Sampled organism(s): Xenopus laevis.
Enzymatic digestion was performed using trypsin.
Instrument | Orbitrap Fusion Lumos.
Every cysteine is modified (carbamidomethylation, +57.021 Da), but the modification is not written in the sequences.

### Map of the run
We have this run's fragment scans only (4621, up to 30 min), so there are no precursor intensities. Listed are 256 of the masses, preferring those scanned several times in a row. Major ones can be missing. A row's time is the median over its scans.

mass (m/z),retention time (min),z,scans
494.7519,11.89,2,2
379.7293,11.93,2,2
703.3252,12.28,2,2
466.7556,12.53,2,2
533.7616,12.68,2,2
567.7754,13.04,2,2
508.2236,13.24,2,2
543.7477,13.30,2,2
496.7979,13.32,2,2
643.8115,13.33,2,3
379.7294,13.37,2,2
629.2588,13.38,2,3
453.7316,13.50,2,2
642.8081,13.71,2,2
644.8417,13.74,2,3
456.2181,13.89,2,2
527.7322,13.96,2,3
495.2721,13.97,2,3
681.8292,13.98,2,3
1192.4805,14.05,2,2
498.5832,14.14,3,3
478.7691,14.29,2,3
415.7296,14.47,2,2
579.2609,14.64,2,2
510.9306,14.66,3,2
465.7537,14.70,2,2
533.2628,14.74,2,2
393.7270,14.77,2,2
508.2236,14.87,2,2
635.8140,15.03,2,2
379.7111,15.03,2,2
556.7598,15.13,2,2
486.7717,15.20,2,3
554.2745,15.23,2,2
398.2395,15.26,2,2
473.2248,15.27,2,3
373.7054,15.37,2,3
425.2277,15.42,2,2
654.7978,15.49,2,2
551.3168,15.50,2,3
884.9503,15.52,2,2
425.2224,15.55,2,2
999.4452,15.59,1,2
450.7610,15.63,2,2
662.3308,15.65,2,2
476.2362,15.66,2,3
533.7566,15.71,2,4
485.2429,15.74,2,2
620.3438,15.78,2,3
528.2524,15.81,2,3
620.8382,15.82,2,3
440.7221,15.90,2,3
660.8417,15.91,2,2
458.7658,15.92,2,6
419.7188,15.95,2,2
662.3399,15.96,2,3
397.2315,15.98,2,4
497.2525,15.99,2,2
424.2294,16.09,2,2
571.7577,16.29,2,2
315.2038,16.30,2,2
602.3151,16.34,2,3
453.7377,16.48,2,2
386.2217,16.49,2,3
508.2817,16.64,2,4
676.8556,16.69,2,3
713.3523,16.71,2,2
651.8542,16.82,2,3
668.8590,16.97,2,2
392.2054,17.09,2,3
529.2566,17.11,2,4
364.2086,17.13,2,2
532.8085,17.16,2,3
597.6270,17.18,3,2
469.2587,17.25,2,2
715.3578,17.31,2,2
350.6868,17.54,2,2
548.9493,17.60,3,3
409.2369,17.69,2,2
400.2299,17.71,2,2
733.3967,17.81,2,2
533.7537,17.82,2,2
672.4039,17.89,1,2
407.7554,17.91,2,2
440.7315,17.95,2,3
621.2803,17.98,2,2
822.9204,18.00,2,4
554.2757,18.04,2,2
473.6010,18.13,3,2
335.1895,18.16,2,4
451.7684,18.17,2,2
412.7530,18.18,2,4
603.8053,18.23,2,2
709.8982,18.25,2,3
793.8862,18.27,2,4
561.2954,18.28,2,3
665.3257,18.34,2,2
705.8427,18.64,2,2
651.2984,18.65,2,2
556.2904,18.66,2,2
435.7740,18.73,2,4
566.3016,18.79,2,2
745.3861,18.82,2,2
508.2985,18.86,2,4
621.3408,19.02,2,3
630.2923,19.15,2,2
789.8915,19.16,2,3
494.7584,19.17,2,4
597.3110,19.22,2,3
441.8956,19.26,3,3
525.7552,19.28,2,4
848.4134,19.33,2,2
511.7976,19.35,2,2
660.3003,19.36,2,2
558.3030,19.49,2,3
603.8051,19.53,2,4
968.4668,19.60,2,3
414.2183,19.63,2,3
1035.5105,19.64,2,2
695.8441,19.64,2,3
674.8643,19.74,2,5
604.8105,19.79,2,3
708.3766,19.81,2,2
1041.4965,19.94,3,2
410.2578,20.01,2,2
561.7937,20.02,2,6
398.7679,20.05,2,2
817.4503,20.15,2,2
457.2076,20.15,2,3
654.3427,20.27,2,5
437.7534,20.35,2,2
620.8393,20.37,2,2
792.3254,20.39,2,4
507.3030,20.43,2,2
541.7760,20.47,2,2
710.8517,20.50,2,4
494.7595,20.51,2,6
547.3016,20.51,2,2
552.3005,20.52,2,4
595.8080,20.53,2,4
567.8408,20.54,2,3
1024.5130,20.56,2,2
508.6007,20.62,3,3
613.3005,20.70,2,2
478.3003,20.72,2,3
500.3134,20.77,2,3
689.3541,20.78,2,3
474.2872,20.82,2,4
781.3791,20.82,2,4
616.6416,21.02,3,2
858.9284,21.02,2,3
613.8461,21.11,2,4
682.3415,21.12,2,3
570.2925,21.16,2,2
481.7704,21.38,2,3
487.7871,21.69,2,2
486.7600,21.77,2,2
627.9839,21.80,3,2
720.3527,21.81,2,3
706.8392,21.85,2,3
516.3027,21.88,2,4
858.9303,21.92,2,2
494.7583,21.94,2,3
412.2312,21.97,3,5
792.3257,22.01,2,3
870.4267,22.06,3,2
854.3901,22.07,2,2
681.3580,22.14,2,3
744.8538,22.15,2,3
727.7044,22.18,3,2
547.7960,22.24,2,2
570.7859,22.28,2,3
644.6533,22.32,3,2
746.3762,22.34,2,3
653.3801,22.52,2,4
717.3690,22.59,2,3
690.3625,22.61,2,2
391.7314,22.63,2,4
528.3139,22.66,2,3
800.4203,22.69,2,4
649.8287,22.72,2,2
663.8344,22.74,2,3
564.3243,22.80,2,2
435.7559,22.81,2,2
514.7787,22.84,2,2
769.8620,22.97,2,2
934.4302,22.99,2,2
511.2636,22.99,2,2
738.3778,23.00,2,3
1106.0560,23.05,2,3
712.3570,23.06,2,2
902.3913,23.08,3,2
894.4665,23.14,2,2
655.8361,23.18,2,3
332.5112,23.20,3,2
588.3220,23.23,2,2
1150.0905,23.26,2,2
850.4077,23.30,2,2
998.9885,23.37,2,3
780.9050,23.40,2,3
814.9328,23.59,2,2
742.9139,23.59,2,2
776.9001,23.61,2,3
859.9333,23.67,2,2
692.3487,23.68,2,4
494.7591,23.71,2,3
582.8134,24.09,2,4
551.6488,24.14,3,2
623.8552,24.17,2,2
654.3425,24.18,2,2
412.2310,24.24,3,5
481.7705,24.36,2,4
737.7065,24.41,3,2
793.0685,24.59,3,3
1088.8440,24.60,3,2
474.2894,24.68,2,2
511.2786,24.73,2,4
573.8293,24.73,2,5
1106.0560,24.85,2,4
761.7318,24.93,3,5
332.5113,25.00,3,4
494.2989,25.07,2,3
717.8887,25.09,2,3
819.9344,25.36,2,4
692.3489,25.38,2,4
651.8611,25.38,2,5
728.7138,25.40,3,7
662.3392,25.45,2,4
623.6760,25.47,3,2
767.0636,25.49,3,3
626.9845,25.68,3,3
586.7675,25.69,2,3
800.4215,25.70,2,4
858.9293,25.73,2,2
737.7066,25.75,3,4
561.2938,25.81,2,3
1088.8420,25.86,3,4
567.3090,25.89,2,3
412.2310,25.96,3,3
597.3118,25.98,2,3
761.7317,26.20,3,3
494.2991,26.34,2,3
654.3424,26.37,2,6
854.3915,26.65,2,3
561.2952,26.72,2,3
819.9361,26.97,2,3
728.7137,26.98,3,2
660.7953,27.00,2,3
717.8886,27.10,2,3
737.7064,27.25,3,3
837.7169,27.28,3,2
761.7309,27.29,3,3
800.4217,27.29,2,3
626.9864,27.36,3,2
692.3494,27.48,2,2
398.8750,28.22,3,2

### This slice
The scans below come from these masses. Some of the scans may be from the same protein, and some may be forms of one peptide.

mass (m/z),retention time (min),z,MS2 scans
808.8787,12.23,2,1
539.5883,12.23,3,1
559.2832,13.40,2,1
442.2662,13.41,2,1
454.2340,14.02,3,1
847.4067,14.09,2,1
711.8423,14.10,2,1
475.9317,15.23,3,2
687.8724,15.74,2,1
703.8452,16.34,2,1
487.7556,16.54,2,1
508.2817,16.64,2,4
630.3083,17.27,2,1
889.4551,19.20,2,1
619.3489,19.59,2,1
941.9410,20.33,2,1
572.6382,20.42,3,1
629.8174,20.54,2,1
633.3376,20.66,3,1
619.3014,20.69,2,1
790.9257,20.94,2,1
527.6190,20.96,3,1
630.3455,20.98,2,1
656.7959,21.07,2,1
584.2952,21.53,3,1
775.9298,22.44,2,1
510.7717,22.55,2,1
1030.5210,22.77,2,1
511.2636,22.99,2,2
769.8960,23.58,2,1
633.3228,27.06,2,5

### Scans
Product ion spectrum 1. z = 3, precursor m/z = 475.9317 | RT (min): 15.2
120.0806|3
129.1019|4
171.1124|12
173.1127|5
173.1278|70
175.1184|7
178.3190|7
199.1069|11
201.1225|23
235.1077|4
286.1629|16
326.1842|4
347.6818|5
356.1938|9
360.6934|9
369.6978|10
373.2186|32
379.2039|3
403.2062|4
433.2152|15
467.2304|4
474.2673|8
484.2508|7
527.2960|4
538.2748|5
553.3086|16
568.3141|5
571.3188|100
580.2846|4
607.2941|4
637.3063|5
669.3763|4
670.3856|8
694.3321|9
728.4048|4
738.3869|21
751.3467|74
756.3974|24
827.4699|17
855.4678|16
Peaks accounted for: [(571.32, "y5"), (173.13, "a2"), (373.22, "y3"), (756.40, "b7"), (201.12, "b2"), (738.39, "b7-H2O"), (827.47, "a8"), (286.16, "y5++"), (855.47, "b8"), (553.31, "y5-H2O"), (171.11, "int PT-CO"), (199.11, "int PT"), (369.70, "b7-H2O++"), (356.19, "y3-NH3"), (670.39, "y6"), (474.27, "y4"), (175.12, "y1"), (568.31, "b5"), (326.18, "b6-H2O++"), (728.40, "a7")]
Assignment: LSRPNTSVPTPTR
How sure: 99%
Alternatives: -
Source protein: MGC115599 protein (MGC115599, Q4KLR3)

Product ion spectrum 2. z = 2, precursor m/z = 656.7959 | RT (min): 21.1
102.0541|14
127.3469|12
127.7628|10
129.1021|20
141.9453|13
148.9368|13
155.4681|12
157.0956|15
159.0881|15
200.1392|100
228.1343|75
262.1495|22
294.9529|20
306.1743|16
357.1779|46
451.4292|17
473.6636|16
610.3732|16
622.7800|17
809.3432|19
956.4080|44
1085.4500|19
Peaks accounted for: [(200.14, "a2"), (228.13, "b2"), (357.18, "b3"), (956.41, "y8"), (262.15, "y2"), (1085.45, "y9"), (809.34, "y7"), (102.05, "immonium E")]
Assignment: NLEFGIDM(ox)DSR
How sure: 90%
Alternatives: -
Source protein: ATP-binding cassette sub-family F member 1 (abcf1.L, Q66J73)

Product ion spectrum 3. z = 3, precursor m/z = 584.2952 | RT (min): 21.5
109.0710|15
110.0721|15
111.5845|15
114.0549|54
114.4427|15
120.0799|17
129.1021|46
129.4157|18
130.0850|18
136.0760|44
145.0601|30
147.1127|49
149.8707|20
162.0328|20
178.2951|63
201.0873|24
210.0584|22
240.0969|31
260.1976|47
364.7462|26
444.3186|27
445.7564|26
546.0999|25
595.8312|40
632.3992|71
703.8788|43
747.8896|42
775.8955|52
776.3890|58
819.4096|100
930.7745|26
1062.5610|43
Peaks accounted for: [(819.41, "y16++"), (632.40, "y6"), (114.05, "b1"), (775.90, "y15++"), (147.11, "y1"), (260.20, "y2"), (129.10, "y1-H2O"), (1062.56, "y10"), (703.88, "y13++"), (595.83, "y11++"), (240.10, "b3-H2O"), (145.06, "int SG"), (444.32, "y4"), (201.09, "b2"), (130.09, "y1-NH3")]
Assignment: (ac)-ASGSDTKSDDLSTAILK
How sure: 99%
Alternatives: -
Source protein: Transitional endoplasmic reticulum ATPase (vcp, P23787)

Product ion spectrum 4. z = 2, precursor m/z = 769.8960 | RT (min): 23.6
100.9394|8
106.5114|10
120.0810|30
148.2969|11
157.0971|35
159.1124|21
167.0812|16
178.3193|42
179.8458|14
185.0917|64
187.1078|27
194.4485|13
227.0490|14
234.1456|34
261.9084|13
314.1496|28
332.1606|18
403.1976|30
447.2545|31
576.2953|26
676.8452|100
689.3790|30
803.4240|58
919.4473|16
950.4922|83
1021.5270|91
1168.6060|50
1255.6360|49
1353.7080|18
Peaks accounted for: [(676.85, "y12++"), (1021.53, "y9"), (950.49, "y8"), (185.09, "int SP"), (803.42, "y7"), (1168.61, "y10"), (1255.64, "y11"), (157.10, "int SP-CO"), (234.15, "y2"), (447.25, "y4"), (120.08, "immonium F"), (689.38, "y6"), (403.20, "int PSFA"), (314.15, "int PSF-H2O"), (187.11, "b2"), (576.30, "y5"), (159.11, "a2"), (332.16, "int PSF"), (167.08, "int SP-H2O")]
Assignment: VSPSFAFNLENVSK
How sure: 99%
Alternatives: -
Source protein: MGC115599 protein (MGC115599, Q4KLR3)

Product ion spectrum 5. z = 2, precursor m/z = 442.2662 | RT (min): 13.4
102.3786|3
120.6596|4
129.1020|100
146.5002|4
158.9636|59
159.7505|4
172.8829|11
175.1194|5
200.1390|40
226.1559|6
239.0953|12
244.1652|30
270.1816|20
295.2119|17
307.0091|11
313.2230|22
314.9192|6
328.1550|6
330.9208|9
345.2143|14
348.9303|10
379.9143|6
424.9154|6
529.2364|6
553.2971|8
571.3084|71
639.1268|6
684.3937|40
Peaks accounted for: [(129.10, "y1-H2O"), (571.31, "y5"), (684.39, "y6"), (200.14, "b2"), (244.17, "y2"), (313.22, "b3"), (295.21, "b3-H2O"), (345.21, "y3"), (553.30, "y5-H2O"), (226.16, "y2-H2O")]
Assignment: AKLPETPK
How sure: 95%
Alternatives: -
Source protein: Nucleolar transcription factor 1-A (ubtf-a, P25979) (or a close relative)

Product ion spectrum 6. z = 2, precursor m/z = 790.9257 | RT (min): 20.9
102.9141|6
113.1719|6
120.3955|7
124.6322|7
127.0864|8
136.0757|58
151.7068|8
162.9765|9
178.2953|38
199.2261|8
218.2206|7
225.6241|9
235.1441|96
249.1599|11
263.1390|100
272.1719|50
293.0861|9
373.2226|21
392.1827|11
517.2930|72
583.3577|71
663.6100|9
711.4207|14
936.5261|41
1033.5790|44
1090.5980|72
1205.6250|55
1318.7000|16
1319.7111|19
Peaks accounted for: [(263.14, "b2"), (235.14, "a2"), (517.29, "y9++"), (1090.60, "y10"), (583.36, "y5"), (136.08, "immonium Y"), (1205.63, "y11"), (272.17, "y2"), (1033.58, "y9"), (936.53, "y8"), (373.22, "y3"), (1319.71, "y12 isotope"), (1318.70, "y12"), (711.42, "y6"), (392.18, "int YLD")]
Assignment: VYLDGPPQQPLTPR
How sure: 99%
Alternatives: -
Source protein: MGC115599 protein (MGC115599, Q4KLR3)

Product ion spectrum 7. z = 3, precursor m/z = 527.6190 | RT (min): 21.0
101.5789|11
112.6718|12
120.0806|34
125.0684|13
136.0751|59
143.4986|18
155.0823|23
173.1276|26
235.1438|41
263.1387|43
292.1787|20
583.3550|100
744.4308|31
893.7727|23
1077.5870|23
Peaks accounted for: [(583.36, "y5"), (136.08, "immonium Y"), (263.14, "b2"), (235.14, "a2"), (155.08, "int GP"), (292.18, "y5++")]
Assignment: VYLDGPPQQPLTPR
How sure: 60%
Alternatives: something unlisted (confidence 40%)
Source protein: MGC115599 protein (MGC115599, Q4KLR3), if the peptide is right

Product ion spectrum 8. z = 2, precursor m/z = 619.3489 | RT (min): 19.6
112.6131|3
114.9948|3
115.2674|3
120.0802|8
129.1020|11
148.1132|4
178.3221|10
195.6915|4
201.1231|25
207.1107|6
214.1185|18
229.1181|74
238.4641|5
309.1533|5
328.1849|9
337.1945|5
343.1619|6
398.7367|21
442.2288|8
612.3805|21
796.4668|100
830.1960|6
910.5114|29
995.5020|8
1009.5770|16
Peaks accounted for: [(796.47, "y7"), (229.12, "b2"), (910.51, "y8"), (201.12, "a2"), (398.74, "y7++"), (612.38, "y5"), (214.12, "int VN"), (1009.58, "y9"), (328.18, "b3"), (442.23, "b4"), (343.16, "int EVN")]
Assignment: VEVNPSPVQLR
How sure: 85%
Alternatives: something unlisted (confidence 15%)
Source protein: MGC115599 protein (MGC115599, Q4KLR3)

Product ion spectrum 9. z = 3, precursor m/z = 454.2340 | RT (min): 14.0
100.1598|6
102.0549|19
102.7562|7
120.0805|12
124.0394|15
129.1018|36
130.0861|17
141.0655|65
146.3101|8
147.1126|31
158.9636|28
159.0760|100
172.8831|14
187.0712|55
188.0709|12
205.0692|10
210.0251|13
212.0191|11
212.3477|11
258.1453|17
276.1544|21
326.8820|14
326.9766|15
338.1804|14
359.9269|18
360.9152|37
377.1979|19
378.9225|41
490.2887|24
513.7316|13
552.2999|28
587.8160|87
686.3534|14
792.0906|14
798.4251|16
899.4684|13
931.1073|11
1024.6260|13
Peaks accounted for: [(159.08, "a2"), (587.82, "y10++"), (187.07, "b2"), (129.10, "y1-H2O"), (147.11, "y1"), (552.30, "y9++"), (490.29, "y4"), (276.15, "y2"), (102.05, "immonium E"), (377.20, "y3"), (258.15, "y2-H2O"), (130.09, "y1-NH3")]
Assignment: GEACRPTVITEK
How sure: 99%
Alternatives: -
Source protein: MGC115599 protein (MGC115599, Q4KLR3)

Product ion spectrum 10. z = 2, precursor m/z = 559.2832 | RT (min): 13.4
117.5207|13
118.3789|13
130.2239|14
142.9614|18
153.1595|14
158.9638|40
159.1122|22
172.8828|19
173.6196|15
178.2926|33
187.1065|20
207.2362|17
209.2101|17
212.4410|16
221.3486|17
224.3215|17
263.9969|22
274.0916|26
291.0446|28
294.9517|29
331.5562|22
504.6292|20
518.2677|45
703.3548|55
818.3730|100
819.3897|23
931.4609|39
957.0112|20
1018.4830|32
Peaks accounted for: [(818.37, "y7"), (703.35, "y6"), (518.27, "y4"), (931.46, "y8"), (1018.48, "y9"), (159.11, "a2"), (187.11, "b2")]
Assignment: VSLDGQSQQR
How sure: 99%
Alternatives: -
Source protein: a variant or close relative of MGC115599 protein (MGC115599, Q4KLR3)

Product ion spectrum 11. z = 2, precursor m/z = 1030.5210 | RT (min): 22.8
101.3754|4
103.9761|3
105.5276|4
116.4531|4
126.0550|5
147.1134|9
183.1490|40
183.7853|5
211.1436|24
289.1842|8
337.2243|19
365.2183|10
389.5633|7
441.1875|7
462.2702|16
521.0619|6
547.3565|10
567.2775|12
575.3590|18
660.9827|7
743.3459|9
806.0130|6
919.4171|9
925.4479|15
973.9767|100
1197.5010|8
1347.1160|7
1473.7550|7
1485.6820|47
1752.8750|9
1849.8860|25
Peaks accounted for: [(973.98, "y19++"), (1485.68, "y14"), (183.15, "a2"), (1849.89, "y18"), (211.14, "b2"), (337.22, "a4"), (575.36, "b6"), (462.27, "b5"), (925.45, "y18++"), (567.28, "y5"), (547.36, "a6"), (365.22, "b4"), (743.35, "y14++"), (147.11, "y1"), (289.18, "y3")]
Assignment: LPPGPIPGYSVTQADYDAAK
How sure: 90%
Alternatives: -
Source protein: MGC115599 protein (MGC115599, Q4KLR3)

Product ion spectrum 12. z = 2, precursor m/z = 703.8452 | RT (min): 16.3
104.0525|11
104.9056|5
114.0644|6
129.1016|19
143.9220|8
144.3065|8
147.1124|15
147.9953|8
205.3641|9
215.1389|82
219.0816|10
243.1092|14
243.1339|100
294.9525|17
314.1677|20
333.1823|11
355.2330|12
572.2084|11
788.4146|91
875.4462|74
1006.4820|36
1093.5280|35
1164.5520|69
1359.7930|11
Peaks accounted for: [(243.13, "b2"), (788.41, "y7"), (215.14, "a2"), (875.45, "y8"), (1164.55, "y11"), (1006.48, "y9"), (1093.53, "y10"), (314.17, "b3"), (129.10, "y1-H2O"), (147.11, "y1"), (104.05, "immonium M"), (219.08, "int SM")]
Assignment: LEASMSPSQETVK
How sure: 99%
Alternatives: -
Source protein: MGC115599 protein (MGC115599, Q4KLR3)

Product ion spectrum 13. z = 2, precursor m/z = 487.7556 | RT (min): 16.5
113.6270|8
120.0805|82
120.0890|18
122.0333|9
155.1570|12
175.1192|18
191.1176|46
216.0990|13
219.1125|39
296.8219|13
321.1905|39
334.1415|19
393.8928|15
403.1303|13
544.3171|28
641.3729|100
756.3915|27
Peaks accounted for: [(641.37, "y6"), (120.08, "immonium F"), (191.12, "a2"), (219.11, "b2"), (321.19, "y6++"), (544.32, "y5"), (334.14, "b3"), (175.12, "y1")]
Assignment: FADPGALQR
How sure: 98%
Alternatives: -
Source protein: Zinc finger and BTB domain-containing protein 17 isoform X1 (zbtb17.L, A0A8J1LAZ3)

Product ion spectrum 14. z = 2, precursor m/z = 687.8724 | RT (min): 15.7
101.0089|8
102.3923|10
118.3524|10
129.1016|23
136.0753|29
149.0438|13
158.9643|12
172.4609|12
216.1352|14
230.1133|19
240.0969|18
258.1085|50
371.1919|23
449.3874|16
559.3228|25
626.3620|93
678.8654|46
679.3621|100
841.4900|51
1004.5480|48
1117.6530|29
Peaks accounted for: [(679.36, "p-NH3++"), (626.36, "y6"), (841.49, "y8"), (258.11, "b2"), (1004.55, "y9"), (678.87, "p-H2O++"), (136.08, "immonium Y"), (559.32, "y10++"), (371.19, "b3"), (230.11, "a2"), (240.10, "b2-H2O"), (216.14, "int SK")]
Assignment: QEIYSKPGSLPR
How sure: 90%
Alternatives: -
Source protein: MGC115599 protein (MGC115599, Q4KLR3)

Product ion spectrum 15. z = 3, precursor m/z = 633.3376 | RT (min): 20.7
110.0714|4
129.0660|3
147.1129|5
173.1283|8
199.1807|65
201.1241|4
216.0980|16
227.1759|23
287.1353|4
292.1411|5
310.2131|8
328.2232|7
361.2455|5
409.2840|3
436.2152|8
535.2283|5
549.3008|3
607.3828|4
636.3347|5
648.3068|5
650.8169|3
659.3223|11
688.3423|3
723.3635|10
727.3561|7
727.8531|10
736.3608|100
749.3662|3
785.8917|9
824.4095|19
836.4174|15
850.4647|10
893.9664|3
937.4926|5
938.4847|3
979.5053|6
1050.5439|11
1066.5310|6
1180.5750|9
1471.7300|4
Peaks accounted for: [(736.36, "y14++"), (199.18, "a2"), (227.18, "b2"), (824.41, "y8"), (836.42, "y16++"), (659.32, "y12++"), (727.85, "y14-NH3++"), (723.36, "y7"), (1180.58, "y11"), (785.89, "y15++"), (436.22, "y4"), (173.13, "int TV-CO"), (310.21, "b3-H2O"), (727.36, "y14-H2O++"), (328.22, "b3"), (1066.53, "y10"), (292.14, "int PGH"), (937.49, "y9"), (535.23, "int PGHNE"), (648.31, "int PGHNEI"), (636.33, "y6"), (110.07, "immonium H"), (201.12, "int TV"), (1471.73, "y14"), (409.28, "b4-H2O"), (650.82, "y12-NH3++"), (549.30, "y5")]
Assignment: IITVPGHNEITSSLSSSR
How sure: 99%
Alternatives: -
Source protein: MGC115599 protein (MGC115599, Q4KLR3)
Probably co-isolated: TNAENEFVTIK, charge 2, m/z 633.32; its peaks: y1 147.11, b2 216.10, b3 287.14, y3 361.25, y5 607.38, y7 850.46, y8 979.51, y9 1050.54

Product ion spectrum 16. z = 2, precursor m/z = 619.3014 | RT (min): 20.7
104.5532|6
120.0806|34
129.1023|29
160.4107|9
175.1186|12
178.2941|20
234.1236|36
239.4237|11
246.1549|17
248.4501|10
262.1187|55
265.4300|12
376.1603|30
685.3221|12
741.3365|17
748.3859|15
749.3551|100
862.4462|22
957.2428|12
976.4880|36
Peaks accounted for: [(749.36, "b6"), (262.12, "b2"), (234.12, "a2"), (976.49, "y8"), (120.08, "immonium F"), (376.16, "b3"), (862.45, "y7"), (246.15, "y2"), (175.12, "y1")]
Assignment: NFNLPYQDAR
How sure: 99%
Alternatives: -
Source protein: ATP-binding cassette sub-family F member 1 (abcf1.L, Q66J73)

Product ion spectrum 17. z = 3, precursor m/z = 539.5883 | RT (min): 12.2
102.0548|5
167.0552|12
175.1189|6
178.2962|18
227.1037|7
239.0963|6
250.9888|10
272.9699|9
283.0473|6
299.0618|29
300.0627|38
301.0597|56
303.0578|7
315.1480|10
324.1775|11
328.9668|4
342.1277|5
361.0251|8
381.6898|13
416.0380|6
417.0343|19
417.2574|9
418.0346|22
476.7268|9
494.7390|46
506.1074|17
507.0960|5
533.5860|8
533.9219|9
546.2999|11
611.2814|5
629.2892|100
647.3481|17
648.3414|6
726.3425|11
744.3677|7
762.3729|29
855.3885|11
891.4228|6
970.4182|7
Peaks accounted for: [(629.29, "b5"), (494.74, "y8++"), (762.37, "y6"), (647.35, "y5"), (381.69, "y6++"), (546.30, "y4"), (324.18, "y5++"), (726.34, "b6"), (855.39, "b7"), (315.15, "b5++"), (533.92, "p-H2O+++ isotope"), (417.26, "y3"), (533.59, "p-H2O+++"), (744.37, "y6-H2O"), (227.10, "int PE"), (970.42, "b8"), (891.42, "y7"), (175.12, "y1"), (611.28, "b5-H2O"), (342.13, "int EDP"), (102.05, "immonium E")]
Assignment: IRDEDPEDTENKR
How sure: 99%
Alternatives: -
Source protein: MGC115599 protein (MGC115599, Q4KLR3)

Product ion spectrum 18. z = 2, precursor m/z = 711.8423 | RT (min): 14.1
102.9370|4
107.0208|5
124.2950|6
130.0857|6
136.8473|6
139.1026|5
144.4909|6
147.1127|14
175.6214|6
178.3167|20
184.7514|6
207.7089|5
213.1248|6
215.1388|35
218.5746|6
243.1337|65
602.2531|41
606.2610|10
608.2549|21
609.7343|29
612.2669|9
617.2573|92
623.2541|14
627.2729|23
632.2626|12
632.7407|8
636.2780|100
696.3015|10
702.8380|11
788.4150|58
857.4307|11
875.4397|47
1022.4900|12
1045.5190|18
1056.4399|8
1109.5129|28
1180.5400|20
Relative to scan 12, the neutral mass is about 15.99 Da heavier. The peaks in common include that scan's b2, y1, y7 and y8. Shifted by that mass: scan 12's y9 to 1022.49, y10 to 1109.51, y11 to 1180.54.
Peaks accounted for: [(617.26, "b6-H2O"), (243.13, "b2"), (788.42, "y7"), (875.44, "y8"), (215.14, "a2"), (1109.51, "y10"), (1180.54, "y11"), (1045.52, "y10-CH4SO"), (147.11, "y1"), (1022.49, "y9"), (702.84, "p-H2O++"), (857.43, "y8-H2O"), (130.09, "y1-NH3")]
Assignment: LEASM(ox)SPSQETVK
How sure: 99%
Alternatives: -
Source protein: MGC115599 protein (MGC115599, Q4KLR3)

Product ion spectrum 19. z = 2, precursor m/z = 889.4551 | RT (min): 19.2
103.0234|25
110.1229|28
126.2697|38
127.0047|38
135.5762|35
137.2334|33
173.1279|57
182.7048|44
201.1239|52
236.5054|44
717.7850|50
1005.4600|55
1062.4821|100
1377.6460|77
Peaks accounted for: [(1062.48, "y9"), (1377.65, "y12"), (173.13, "a2"), (1005.46, "y8"), (201.12, "b2")]
Assignment: SLSITTLGNPEKCETK
How sure: 90%
Alternatives: -
Source protein: MGC115599 protein (MGC115599, Q4KLR3)

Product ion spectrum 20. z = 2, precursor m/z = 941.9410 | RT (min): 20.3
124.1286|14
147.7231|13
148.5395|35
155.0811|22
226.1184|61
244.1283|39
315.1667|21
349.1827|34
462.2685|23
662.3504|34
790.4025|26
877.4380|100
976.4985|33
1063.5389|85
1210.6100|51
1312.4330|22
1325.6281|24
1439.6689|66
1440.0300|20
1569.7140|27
Peaks accounted for: [(877.44, "y8"), (1063.54, "y10"), (1439.67, "y13"), (226.12, "b3-H2O"), (1210.61, "y11"), (244.13, "b3"), (349.18, "y3"), (662.35, "y6"), (976.50, "y9"), (790.40, "y7"), (1325.63, "y12"), (462.27, "y4"), (155.08, "b2-H2O"), (315.17, "b4")]
Assignment: ATAAENDFSVSQAELSSR
How sure: 99%
Alternatives: -
Source protein: ATP-binding cassette sub-family F member 1 (abcf1.L, Q66J73)

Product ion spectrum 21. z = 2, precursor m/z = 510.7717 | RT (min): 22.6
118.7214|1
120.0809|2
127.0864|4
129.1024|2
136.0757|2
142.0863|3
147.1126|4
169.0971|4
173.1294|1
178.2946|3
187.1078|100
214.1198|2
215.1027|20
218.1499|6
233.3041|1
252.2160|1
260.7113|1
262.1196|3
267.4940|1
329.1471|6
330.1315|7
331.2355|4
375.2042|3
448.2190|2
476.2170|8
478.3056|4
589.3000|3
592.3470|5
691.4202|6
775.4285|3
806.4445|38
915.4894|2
Peaks accounted for: [(187.11, "a2"), (806.44, "y7"), (215.10, "b2"), (476.22, "int DVNF"), (330.13, "b3"), (691.42, "y6"), (329.15, "int DVN"), (218.15, "y2"), (592.35, "y5"), (331.24, "y3"), (478.31, "y4"), (147.11, "y1"), (262.12, "int NF"), (375.20, "int NFL"), (120.08, "immonium F"), (129.10, "y1-H2O"), (214.12, "int VN")]
Assignment: DVDVNFLAK
How sure: 99%
Alternatives: -
Source protein: a variant or close relative of Transitional endoplasmic reticulum ATPase (vcp, P23787)

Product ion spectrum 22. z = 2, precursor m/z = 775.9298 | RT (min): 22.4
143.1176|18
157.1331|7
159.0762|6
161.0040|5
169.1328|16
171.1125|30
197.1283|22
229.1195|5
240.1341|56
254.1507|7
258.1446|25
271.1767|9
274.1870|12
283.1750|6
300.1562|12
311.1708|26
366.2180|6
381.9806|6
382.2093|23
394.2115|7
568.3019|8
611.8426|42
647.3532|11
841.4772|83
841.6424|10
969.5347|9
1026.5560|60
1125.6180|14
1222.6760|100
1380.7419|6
Peaks accounted for: [(1222.68, "y11"), (841.48, "y7"), (1026.56, "y9"), (240.13, "b3-H2O"), (611.84, "y11++"), (171.11, "b2"), (311.17, "b4-H2O"), (258.14, "b3"), (382.21, "int PVGQ"), (197.13, "int PV"), (143.12, "a2"), (169.13, "int PV-CO"), (1125.62, "y10"), (274.19, "y2"), (969.53, "y8"), (254.15, "int PVG"), (1380.74, "y13"), (159.08, "int SA"), (229.12, "int VE")]
Assignment: GISAPVGQPELVEVR
How sure: 99%
Alternatives: -
Source protein: A-kinase anchor protein 2 C-terminal domain-containing protein (XELAEV_18019107mg, A0A974DGY5)

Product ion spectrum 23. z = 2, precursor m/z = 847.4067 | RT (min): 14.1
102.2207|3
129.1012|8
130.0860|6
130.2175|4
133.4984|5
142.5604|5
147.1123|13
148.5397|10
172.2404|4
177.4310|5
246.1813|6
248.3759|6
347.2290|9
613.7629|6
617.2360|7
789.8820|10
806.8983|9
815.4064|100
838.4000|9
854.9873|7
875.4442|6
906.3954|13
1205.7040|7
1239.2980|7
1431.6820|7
Peaks accounted for: [(815.41, "p-CH4SO++"), (147.11, "y1"), (906.40, "b8"), (789.88, "y14++"), (347.23, "y3"), (838.40, "p-H2O++"), (129.10, "y1-H2O"), (246.18, "y2"), (875.44, "y8"), (130.09, "y1-NH3")]
Assignment: DRLEASM(ox)SPSQETVK
How sure: 90%
Alternatives: -
Source protein: MGC115599 protein (MGC115599, Q4KLR3)

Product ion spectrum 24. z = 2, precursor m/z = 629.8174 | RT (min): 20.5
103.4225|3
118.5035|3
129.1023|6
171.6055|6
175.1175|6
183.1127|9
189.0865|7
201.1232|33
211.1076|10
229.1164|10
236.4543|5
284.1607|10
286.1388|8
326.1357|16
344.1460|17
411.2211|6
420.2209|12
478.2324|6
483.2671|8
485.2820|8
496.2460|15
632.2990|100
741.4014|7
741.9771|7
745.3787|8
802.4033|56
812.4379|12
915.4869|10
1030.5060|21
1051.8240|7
Peaks accounted for: [(632.30, "y6"), (802.40, "y8"), (201.12, "a2"), (1030.51, "y10"), (344.15, "b3"), (326.14, "b3-H2O"), (496.25, "b5-H2O"), (420.22, "y4"), (229.12, "b2"), (211.11, "b2-H2O"), (915.49, "y9"), (286.14, "int DIG"), (745.38, "y7"), (189.09, "int ST"), (175.12, "y1")]
Assignment: EVDIGIPDSTGR
How sure: 99%
Alternatives: -
Source protein: Transitional endoplasmic reticulum ATPase (vcp, P23787)

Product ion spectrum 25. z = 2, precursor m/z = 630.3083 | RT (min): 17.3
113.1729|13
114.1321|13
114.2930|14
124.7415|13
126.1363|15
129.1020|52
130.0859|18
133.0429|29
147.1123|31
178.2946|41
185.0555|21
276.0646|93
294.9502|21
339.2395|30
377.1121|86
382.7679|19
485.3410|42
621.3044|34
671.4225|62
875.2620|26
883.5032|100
Peaks accounted for: [(883.50, "y7"), (276.06, "b2"), (377.11, "b3"), (671.42, "y5"), (129.10, "y1-H2O"), (485.34, "y4"), (621.30, "p-H2O++"), (147.11, "y1"), (339.24, "int PIK"), (133.04, "a1"), (130.09, "y1-NH3")]
Assignment: CDTPDWPIKK
How sure: 99%
Alternatives: -
Source protein: MGC115599 protein (MGC115599, Q4KLR3)

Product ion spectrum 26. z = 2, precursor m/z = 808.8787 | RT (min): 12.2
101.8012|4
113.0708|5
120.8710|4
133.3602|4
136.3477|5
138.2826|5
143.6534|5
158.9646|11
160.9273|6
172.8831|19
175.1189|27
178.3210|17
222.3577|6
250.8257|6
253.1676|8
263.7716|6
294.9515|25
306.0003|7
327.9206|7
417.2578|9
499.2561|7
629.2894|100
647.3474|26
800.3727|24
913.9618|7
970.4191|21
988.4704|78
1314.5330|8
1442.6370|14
The same neutral mass as scan 17, in a different charge state and at about the same time. Shared peaks include that scan's b5, b8, y1, y3 and y5.
Peaks accounted for: [(629.29, "b5"), (988.47, "y8"), (175.12, "y1"), (647.35, "y5"), (800.37, "p-NH3++"), (970.42, "b8"), (1442.64, "b12"), (417.26, "y3"), (253.17, "b2-NH3")]
Assignment: IRDEDPEDTENKR
How sure: 90%
Alternatives: -
Source protein: MGC115599 protein (MGC115599, Q4KLR3)

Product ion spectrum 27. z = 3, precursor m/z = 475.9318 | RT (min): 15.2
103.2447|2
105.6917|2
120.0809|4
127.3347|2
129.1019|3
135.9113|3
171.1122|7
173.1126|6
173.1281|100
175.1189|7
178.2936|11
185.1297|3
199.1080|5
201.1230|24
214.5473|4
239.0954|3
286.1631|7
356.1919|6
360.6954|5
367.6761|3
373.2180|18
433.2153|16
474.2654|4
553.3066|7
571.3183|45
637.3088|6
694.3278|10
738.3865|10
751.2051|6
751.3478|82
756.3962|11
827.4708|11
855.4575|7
Same precursor as scan 1 and at about the same time. Shared peaks include scan 1's b2, b7, b8, y1, y3, y4, y5 and y5++.
Peaks accounted for: [(173.13, "a2"), (571.32, "y5"), (201.12, "b2"), (373.22, "y3"), (827.47, "a8"), (756.40, "b7"), (738.39, "b7-H2O"), (171.11, "int PT-CO"), (175.12, "y1"), (553.31, "y5-H2O"), (855.46, "b8"), (286.16, "y5++"), (356.19, "y3-NH3"), (199.11, "int PT"), (474.27, "y4")]
Assignment: LSRPNTSVPTPTR
How sure: 99%
Alternatives: -
Source protein: MGC115599 protein (MGC115599, Q4KLR3)

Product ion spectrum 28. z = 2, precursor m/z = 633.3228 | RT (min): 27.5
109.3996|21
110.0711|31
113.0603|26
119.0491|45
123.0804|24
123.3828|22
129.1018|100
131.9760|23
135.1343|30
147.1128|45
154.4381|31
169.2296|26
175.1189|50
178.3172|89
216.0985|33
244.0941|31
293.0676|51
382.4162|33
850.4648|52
Peaks accounted for: no assignments
Assignment: unassigned

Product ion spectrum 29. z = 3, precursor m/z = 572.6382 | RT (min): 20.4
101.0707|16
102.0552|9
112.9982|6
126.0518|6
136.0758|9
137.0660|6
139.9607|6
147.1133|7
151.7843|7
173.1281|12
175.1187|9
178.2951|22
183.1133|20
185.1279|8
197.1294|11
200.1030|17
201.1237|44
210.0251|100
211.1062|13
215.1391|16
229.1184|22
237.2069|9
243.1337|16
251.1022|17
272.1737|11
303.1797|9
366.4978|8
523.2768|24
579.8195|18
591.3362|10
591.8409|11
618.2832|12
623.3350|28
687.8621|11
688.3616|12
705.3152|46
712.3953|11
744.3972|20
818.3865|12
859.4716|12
Peaks accounted for: [(201.12, "a2"), (623.34, "y11++"), (523.28, "y9++"), (229.12, "b2"), (744.40, "y13++"), (579.82, "y10++"), (211.11, "b2-H2O"), (688.36, "y12++ isotope"), (272.17, "y2"), (591.84, "y11-CH4SO++ isotope"), (687.86, "y12++"), (712.40, "y13-CH4SO++"), (591.34, "y11-CH4SO++"), (175.12, "y1"), (102.06, "a1")]
Assignment: EVLESLGEVM(ox)VNKPR
How sure: 99%
Alternatives: -
Source protein: ATP-binding cassette sub-family F member 1 (abcf1.L, Q66J73)

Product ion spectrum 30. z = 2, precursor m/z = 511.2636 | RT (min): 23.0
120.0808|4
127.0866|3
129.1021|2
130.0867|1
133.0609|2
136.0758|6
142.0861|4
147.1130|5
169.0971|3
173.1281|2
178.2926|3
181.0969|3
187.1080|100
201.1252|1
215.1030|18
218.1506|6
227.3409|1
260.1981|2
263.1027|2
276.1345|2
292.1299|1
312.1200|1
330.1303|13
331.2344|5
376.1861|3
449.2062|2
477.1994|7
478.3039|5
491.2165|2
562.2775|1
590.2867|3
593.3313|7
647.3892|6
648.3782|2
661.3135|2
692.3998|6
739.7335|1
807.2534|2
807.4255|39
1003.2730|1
Peaks accounted for: [(187.11, "a2"), (807.43, "y7"), (215.10, "b2"), (330.13, "b3"), (593.33, "y5"), (477.20, "int DVDF"), (692.40, "y6"), (218.15, "y2"), (147.11, "y1"), (331.23, "y3"), (478.30, "y4"), (120.08, "immonium F"), (376.19, "int DFL"), (129.10, "y1-H2O"), (263.10, "int DF"), (201.13, "y2-NH3"), (130.09, "y1-NH3"), (312.12, "b3-H2O")]
Assignment: DVDVDFLAK
How sure: 99%
Alternatives: -
Source protein: Transitional endoplasmic reticulum ATPase (vcp, P23787)

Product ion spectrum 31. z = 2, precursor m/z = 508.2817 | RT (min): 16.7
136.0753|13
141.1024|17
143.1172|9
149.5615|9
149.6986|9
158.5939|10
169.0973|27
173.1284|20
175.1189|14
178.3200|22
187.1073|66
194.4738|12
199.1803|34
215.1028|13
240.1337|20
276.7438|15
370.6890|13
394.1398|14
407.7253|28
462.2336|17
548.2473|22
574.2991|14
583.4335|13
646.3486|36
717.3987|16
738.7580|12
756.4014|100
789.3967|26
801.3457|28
Peaks accounted for: no assignments
Assignment: no peptide assigned

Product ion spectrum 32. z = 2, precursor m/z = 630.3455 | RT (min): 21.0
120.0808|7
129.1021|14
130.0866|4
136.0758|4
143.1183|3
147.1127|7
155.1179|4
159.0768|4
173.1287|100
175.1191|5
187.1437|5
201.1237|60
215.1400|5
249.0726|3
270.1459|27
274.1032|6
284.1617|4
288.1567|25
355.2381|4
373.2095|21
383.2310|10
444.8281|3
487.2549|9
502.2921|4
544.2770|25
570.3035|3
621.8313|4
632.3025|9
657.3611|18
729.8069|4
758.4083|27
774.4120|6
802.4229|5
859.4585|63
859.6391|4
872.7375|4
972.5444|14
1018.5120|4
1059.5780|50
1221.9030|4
Peaks accounted for: [(173.13, "a2"), (859.46, "y8"), (201.12, "b2"), (1059.58, "y10"), (758.41, "y7"), (270.15, "b3-H2O"), (544.28, "y5"), (288.16, "b3"), (373.21, "y3"), (657.36, "y6"), (129.10, "y1-H2O"), (972.54, "y9"), (383.23, "b4-H2O"), (487.25, "y4"), (147.11, "y1"), (215.14, "int IT"), (187.14, "int IT-CO"), (130.09, "y1-NH3"), (502.29, "b5"), (621.83, "p-NH3++")]
Assignment: SLSITTLGNPEK
How sure: 99%
Alternatives: -
Source protein: MGC115599 protein (MGC115599, Q4KLR3)

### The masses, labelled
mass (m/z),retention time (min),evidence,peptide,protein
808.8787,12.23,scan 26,IRDEDPEDTENKR,MGC115599 protein (Q4KLR3)
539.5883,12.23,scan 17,IRDEDPEDTENKR,MGC115599 protein (Q4KLR3)
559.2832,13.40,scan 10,VSLDGQSQQR,a variant or close relative of MGC115599 protein (Q4KLR3)
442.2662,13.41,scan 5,AKLPETPK,ubtf-a (or a close relative)
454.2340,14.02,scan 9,GEACRPTVITEK,MGC115599 protein (Q4KLR3)
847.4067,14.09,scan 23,DRLEASM(ox)SPSQETVK,MGC115599 protein (Q4KLR3)
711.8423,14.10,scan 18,LEASM(ox)SPSQETVK,MGC115599 protein (Q4KLR3)
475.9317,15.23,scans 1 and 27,LSRPNTSVPTPTR,MGC115599 protein (Q4KLR3)
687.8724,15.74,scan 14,QEIYSKPGSLPR,MGC115599 protein (Q4KLR3)
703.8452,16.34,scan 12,LEASMSPSQETVK,MGC115599 protein (Q4KLR3)
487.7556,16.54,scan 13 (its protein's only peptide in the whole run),FADPGALQR,zbtb17.L (rests on one peptide)
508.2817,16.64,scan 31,unknown,-
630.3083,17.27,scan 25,CDTPDWPIKK,MGC115599 protein (Q4KLR3)
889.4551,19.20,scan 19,SLSITTLGNPEKCETK,MGC115599 protein (Q4KLR3)
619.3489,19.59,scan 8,VEVNPSPVQLR,MGC115599 protein (Q4KLR3)
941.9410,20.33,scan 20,ATAAENDFSVSQAELSSR,abcf1.L
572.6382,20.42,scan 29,EVLESLGEVM(ox)VNKPR,abcf1.L
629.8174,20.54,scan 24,EVDIGIPDSTGR,vcp
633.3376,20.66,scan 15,IITVPGHNEITSSLSSSR,MGC115599 protein (Q4KLR3)
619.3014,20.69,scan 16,NFNLPYQDAR,abcf1.L
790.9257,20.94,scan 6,VYLDGPPQQPLTPR,MGC115599 protein (Q4KLR3)
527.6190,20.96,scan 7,VYLDGPPQQPLTPR (uncertain),"MGC115599 protein (Q4KLR3), if the peptide is right"
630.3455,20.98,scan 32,SLSITTLGNPEK,MGC115599 protein (Q4KLR3)
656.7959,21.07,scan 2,NLEFGIDM(ox)DSR,abcf1.L
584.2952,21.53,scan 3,(ac)-ASGSDTKSDDLSTAILK,vcp
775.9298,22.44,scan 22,GISAPVGQPELVEVR,A-kinase anchor protein 2 C-terminal domain-containing protein (A0A974DGY5)
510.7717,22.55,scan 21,DVDVNFLAK,a variant or close relative of vcp
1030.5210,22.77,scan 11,LPPGPIPGYSVTQADYDAAK,MGC115599 protein (Q4KLR3)
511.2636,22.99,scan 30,DVDVDFLAK,vcp
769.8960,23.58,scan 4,VSPSFAFNLENVSK,MGC115599 protein (Q4KLR3)
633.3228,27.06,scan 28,unknown,-

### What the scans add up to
- Scans 1, 4, 6, 8, 9, 10, 11, 12, 14, 15, 17, 18, 19, 23, 25, 26, 27 and 32: 15 peptides of MGC115599 protein (MGC115599, Q4KLR3) or of its close relatives. Scan 7 may belong here too.
- Scans 2, 16, 20 and 29: 4 peptides of ATP-binding cassette sub-family F member 1 (abcf1.L, Q66J73). These scans cover residues 318-335, 684-694, 755-764 and 871-885 of its 888 residues.
- Scans 3, 21, 24 and 30: 4 peptides of Transitional endoplasmic reticulum ATPase (vcp, P23787) or of its close relatives.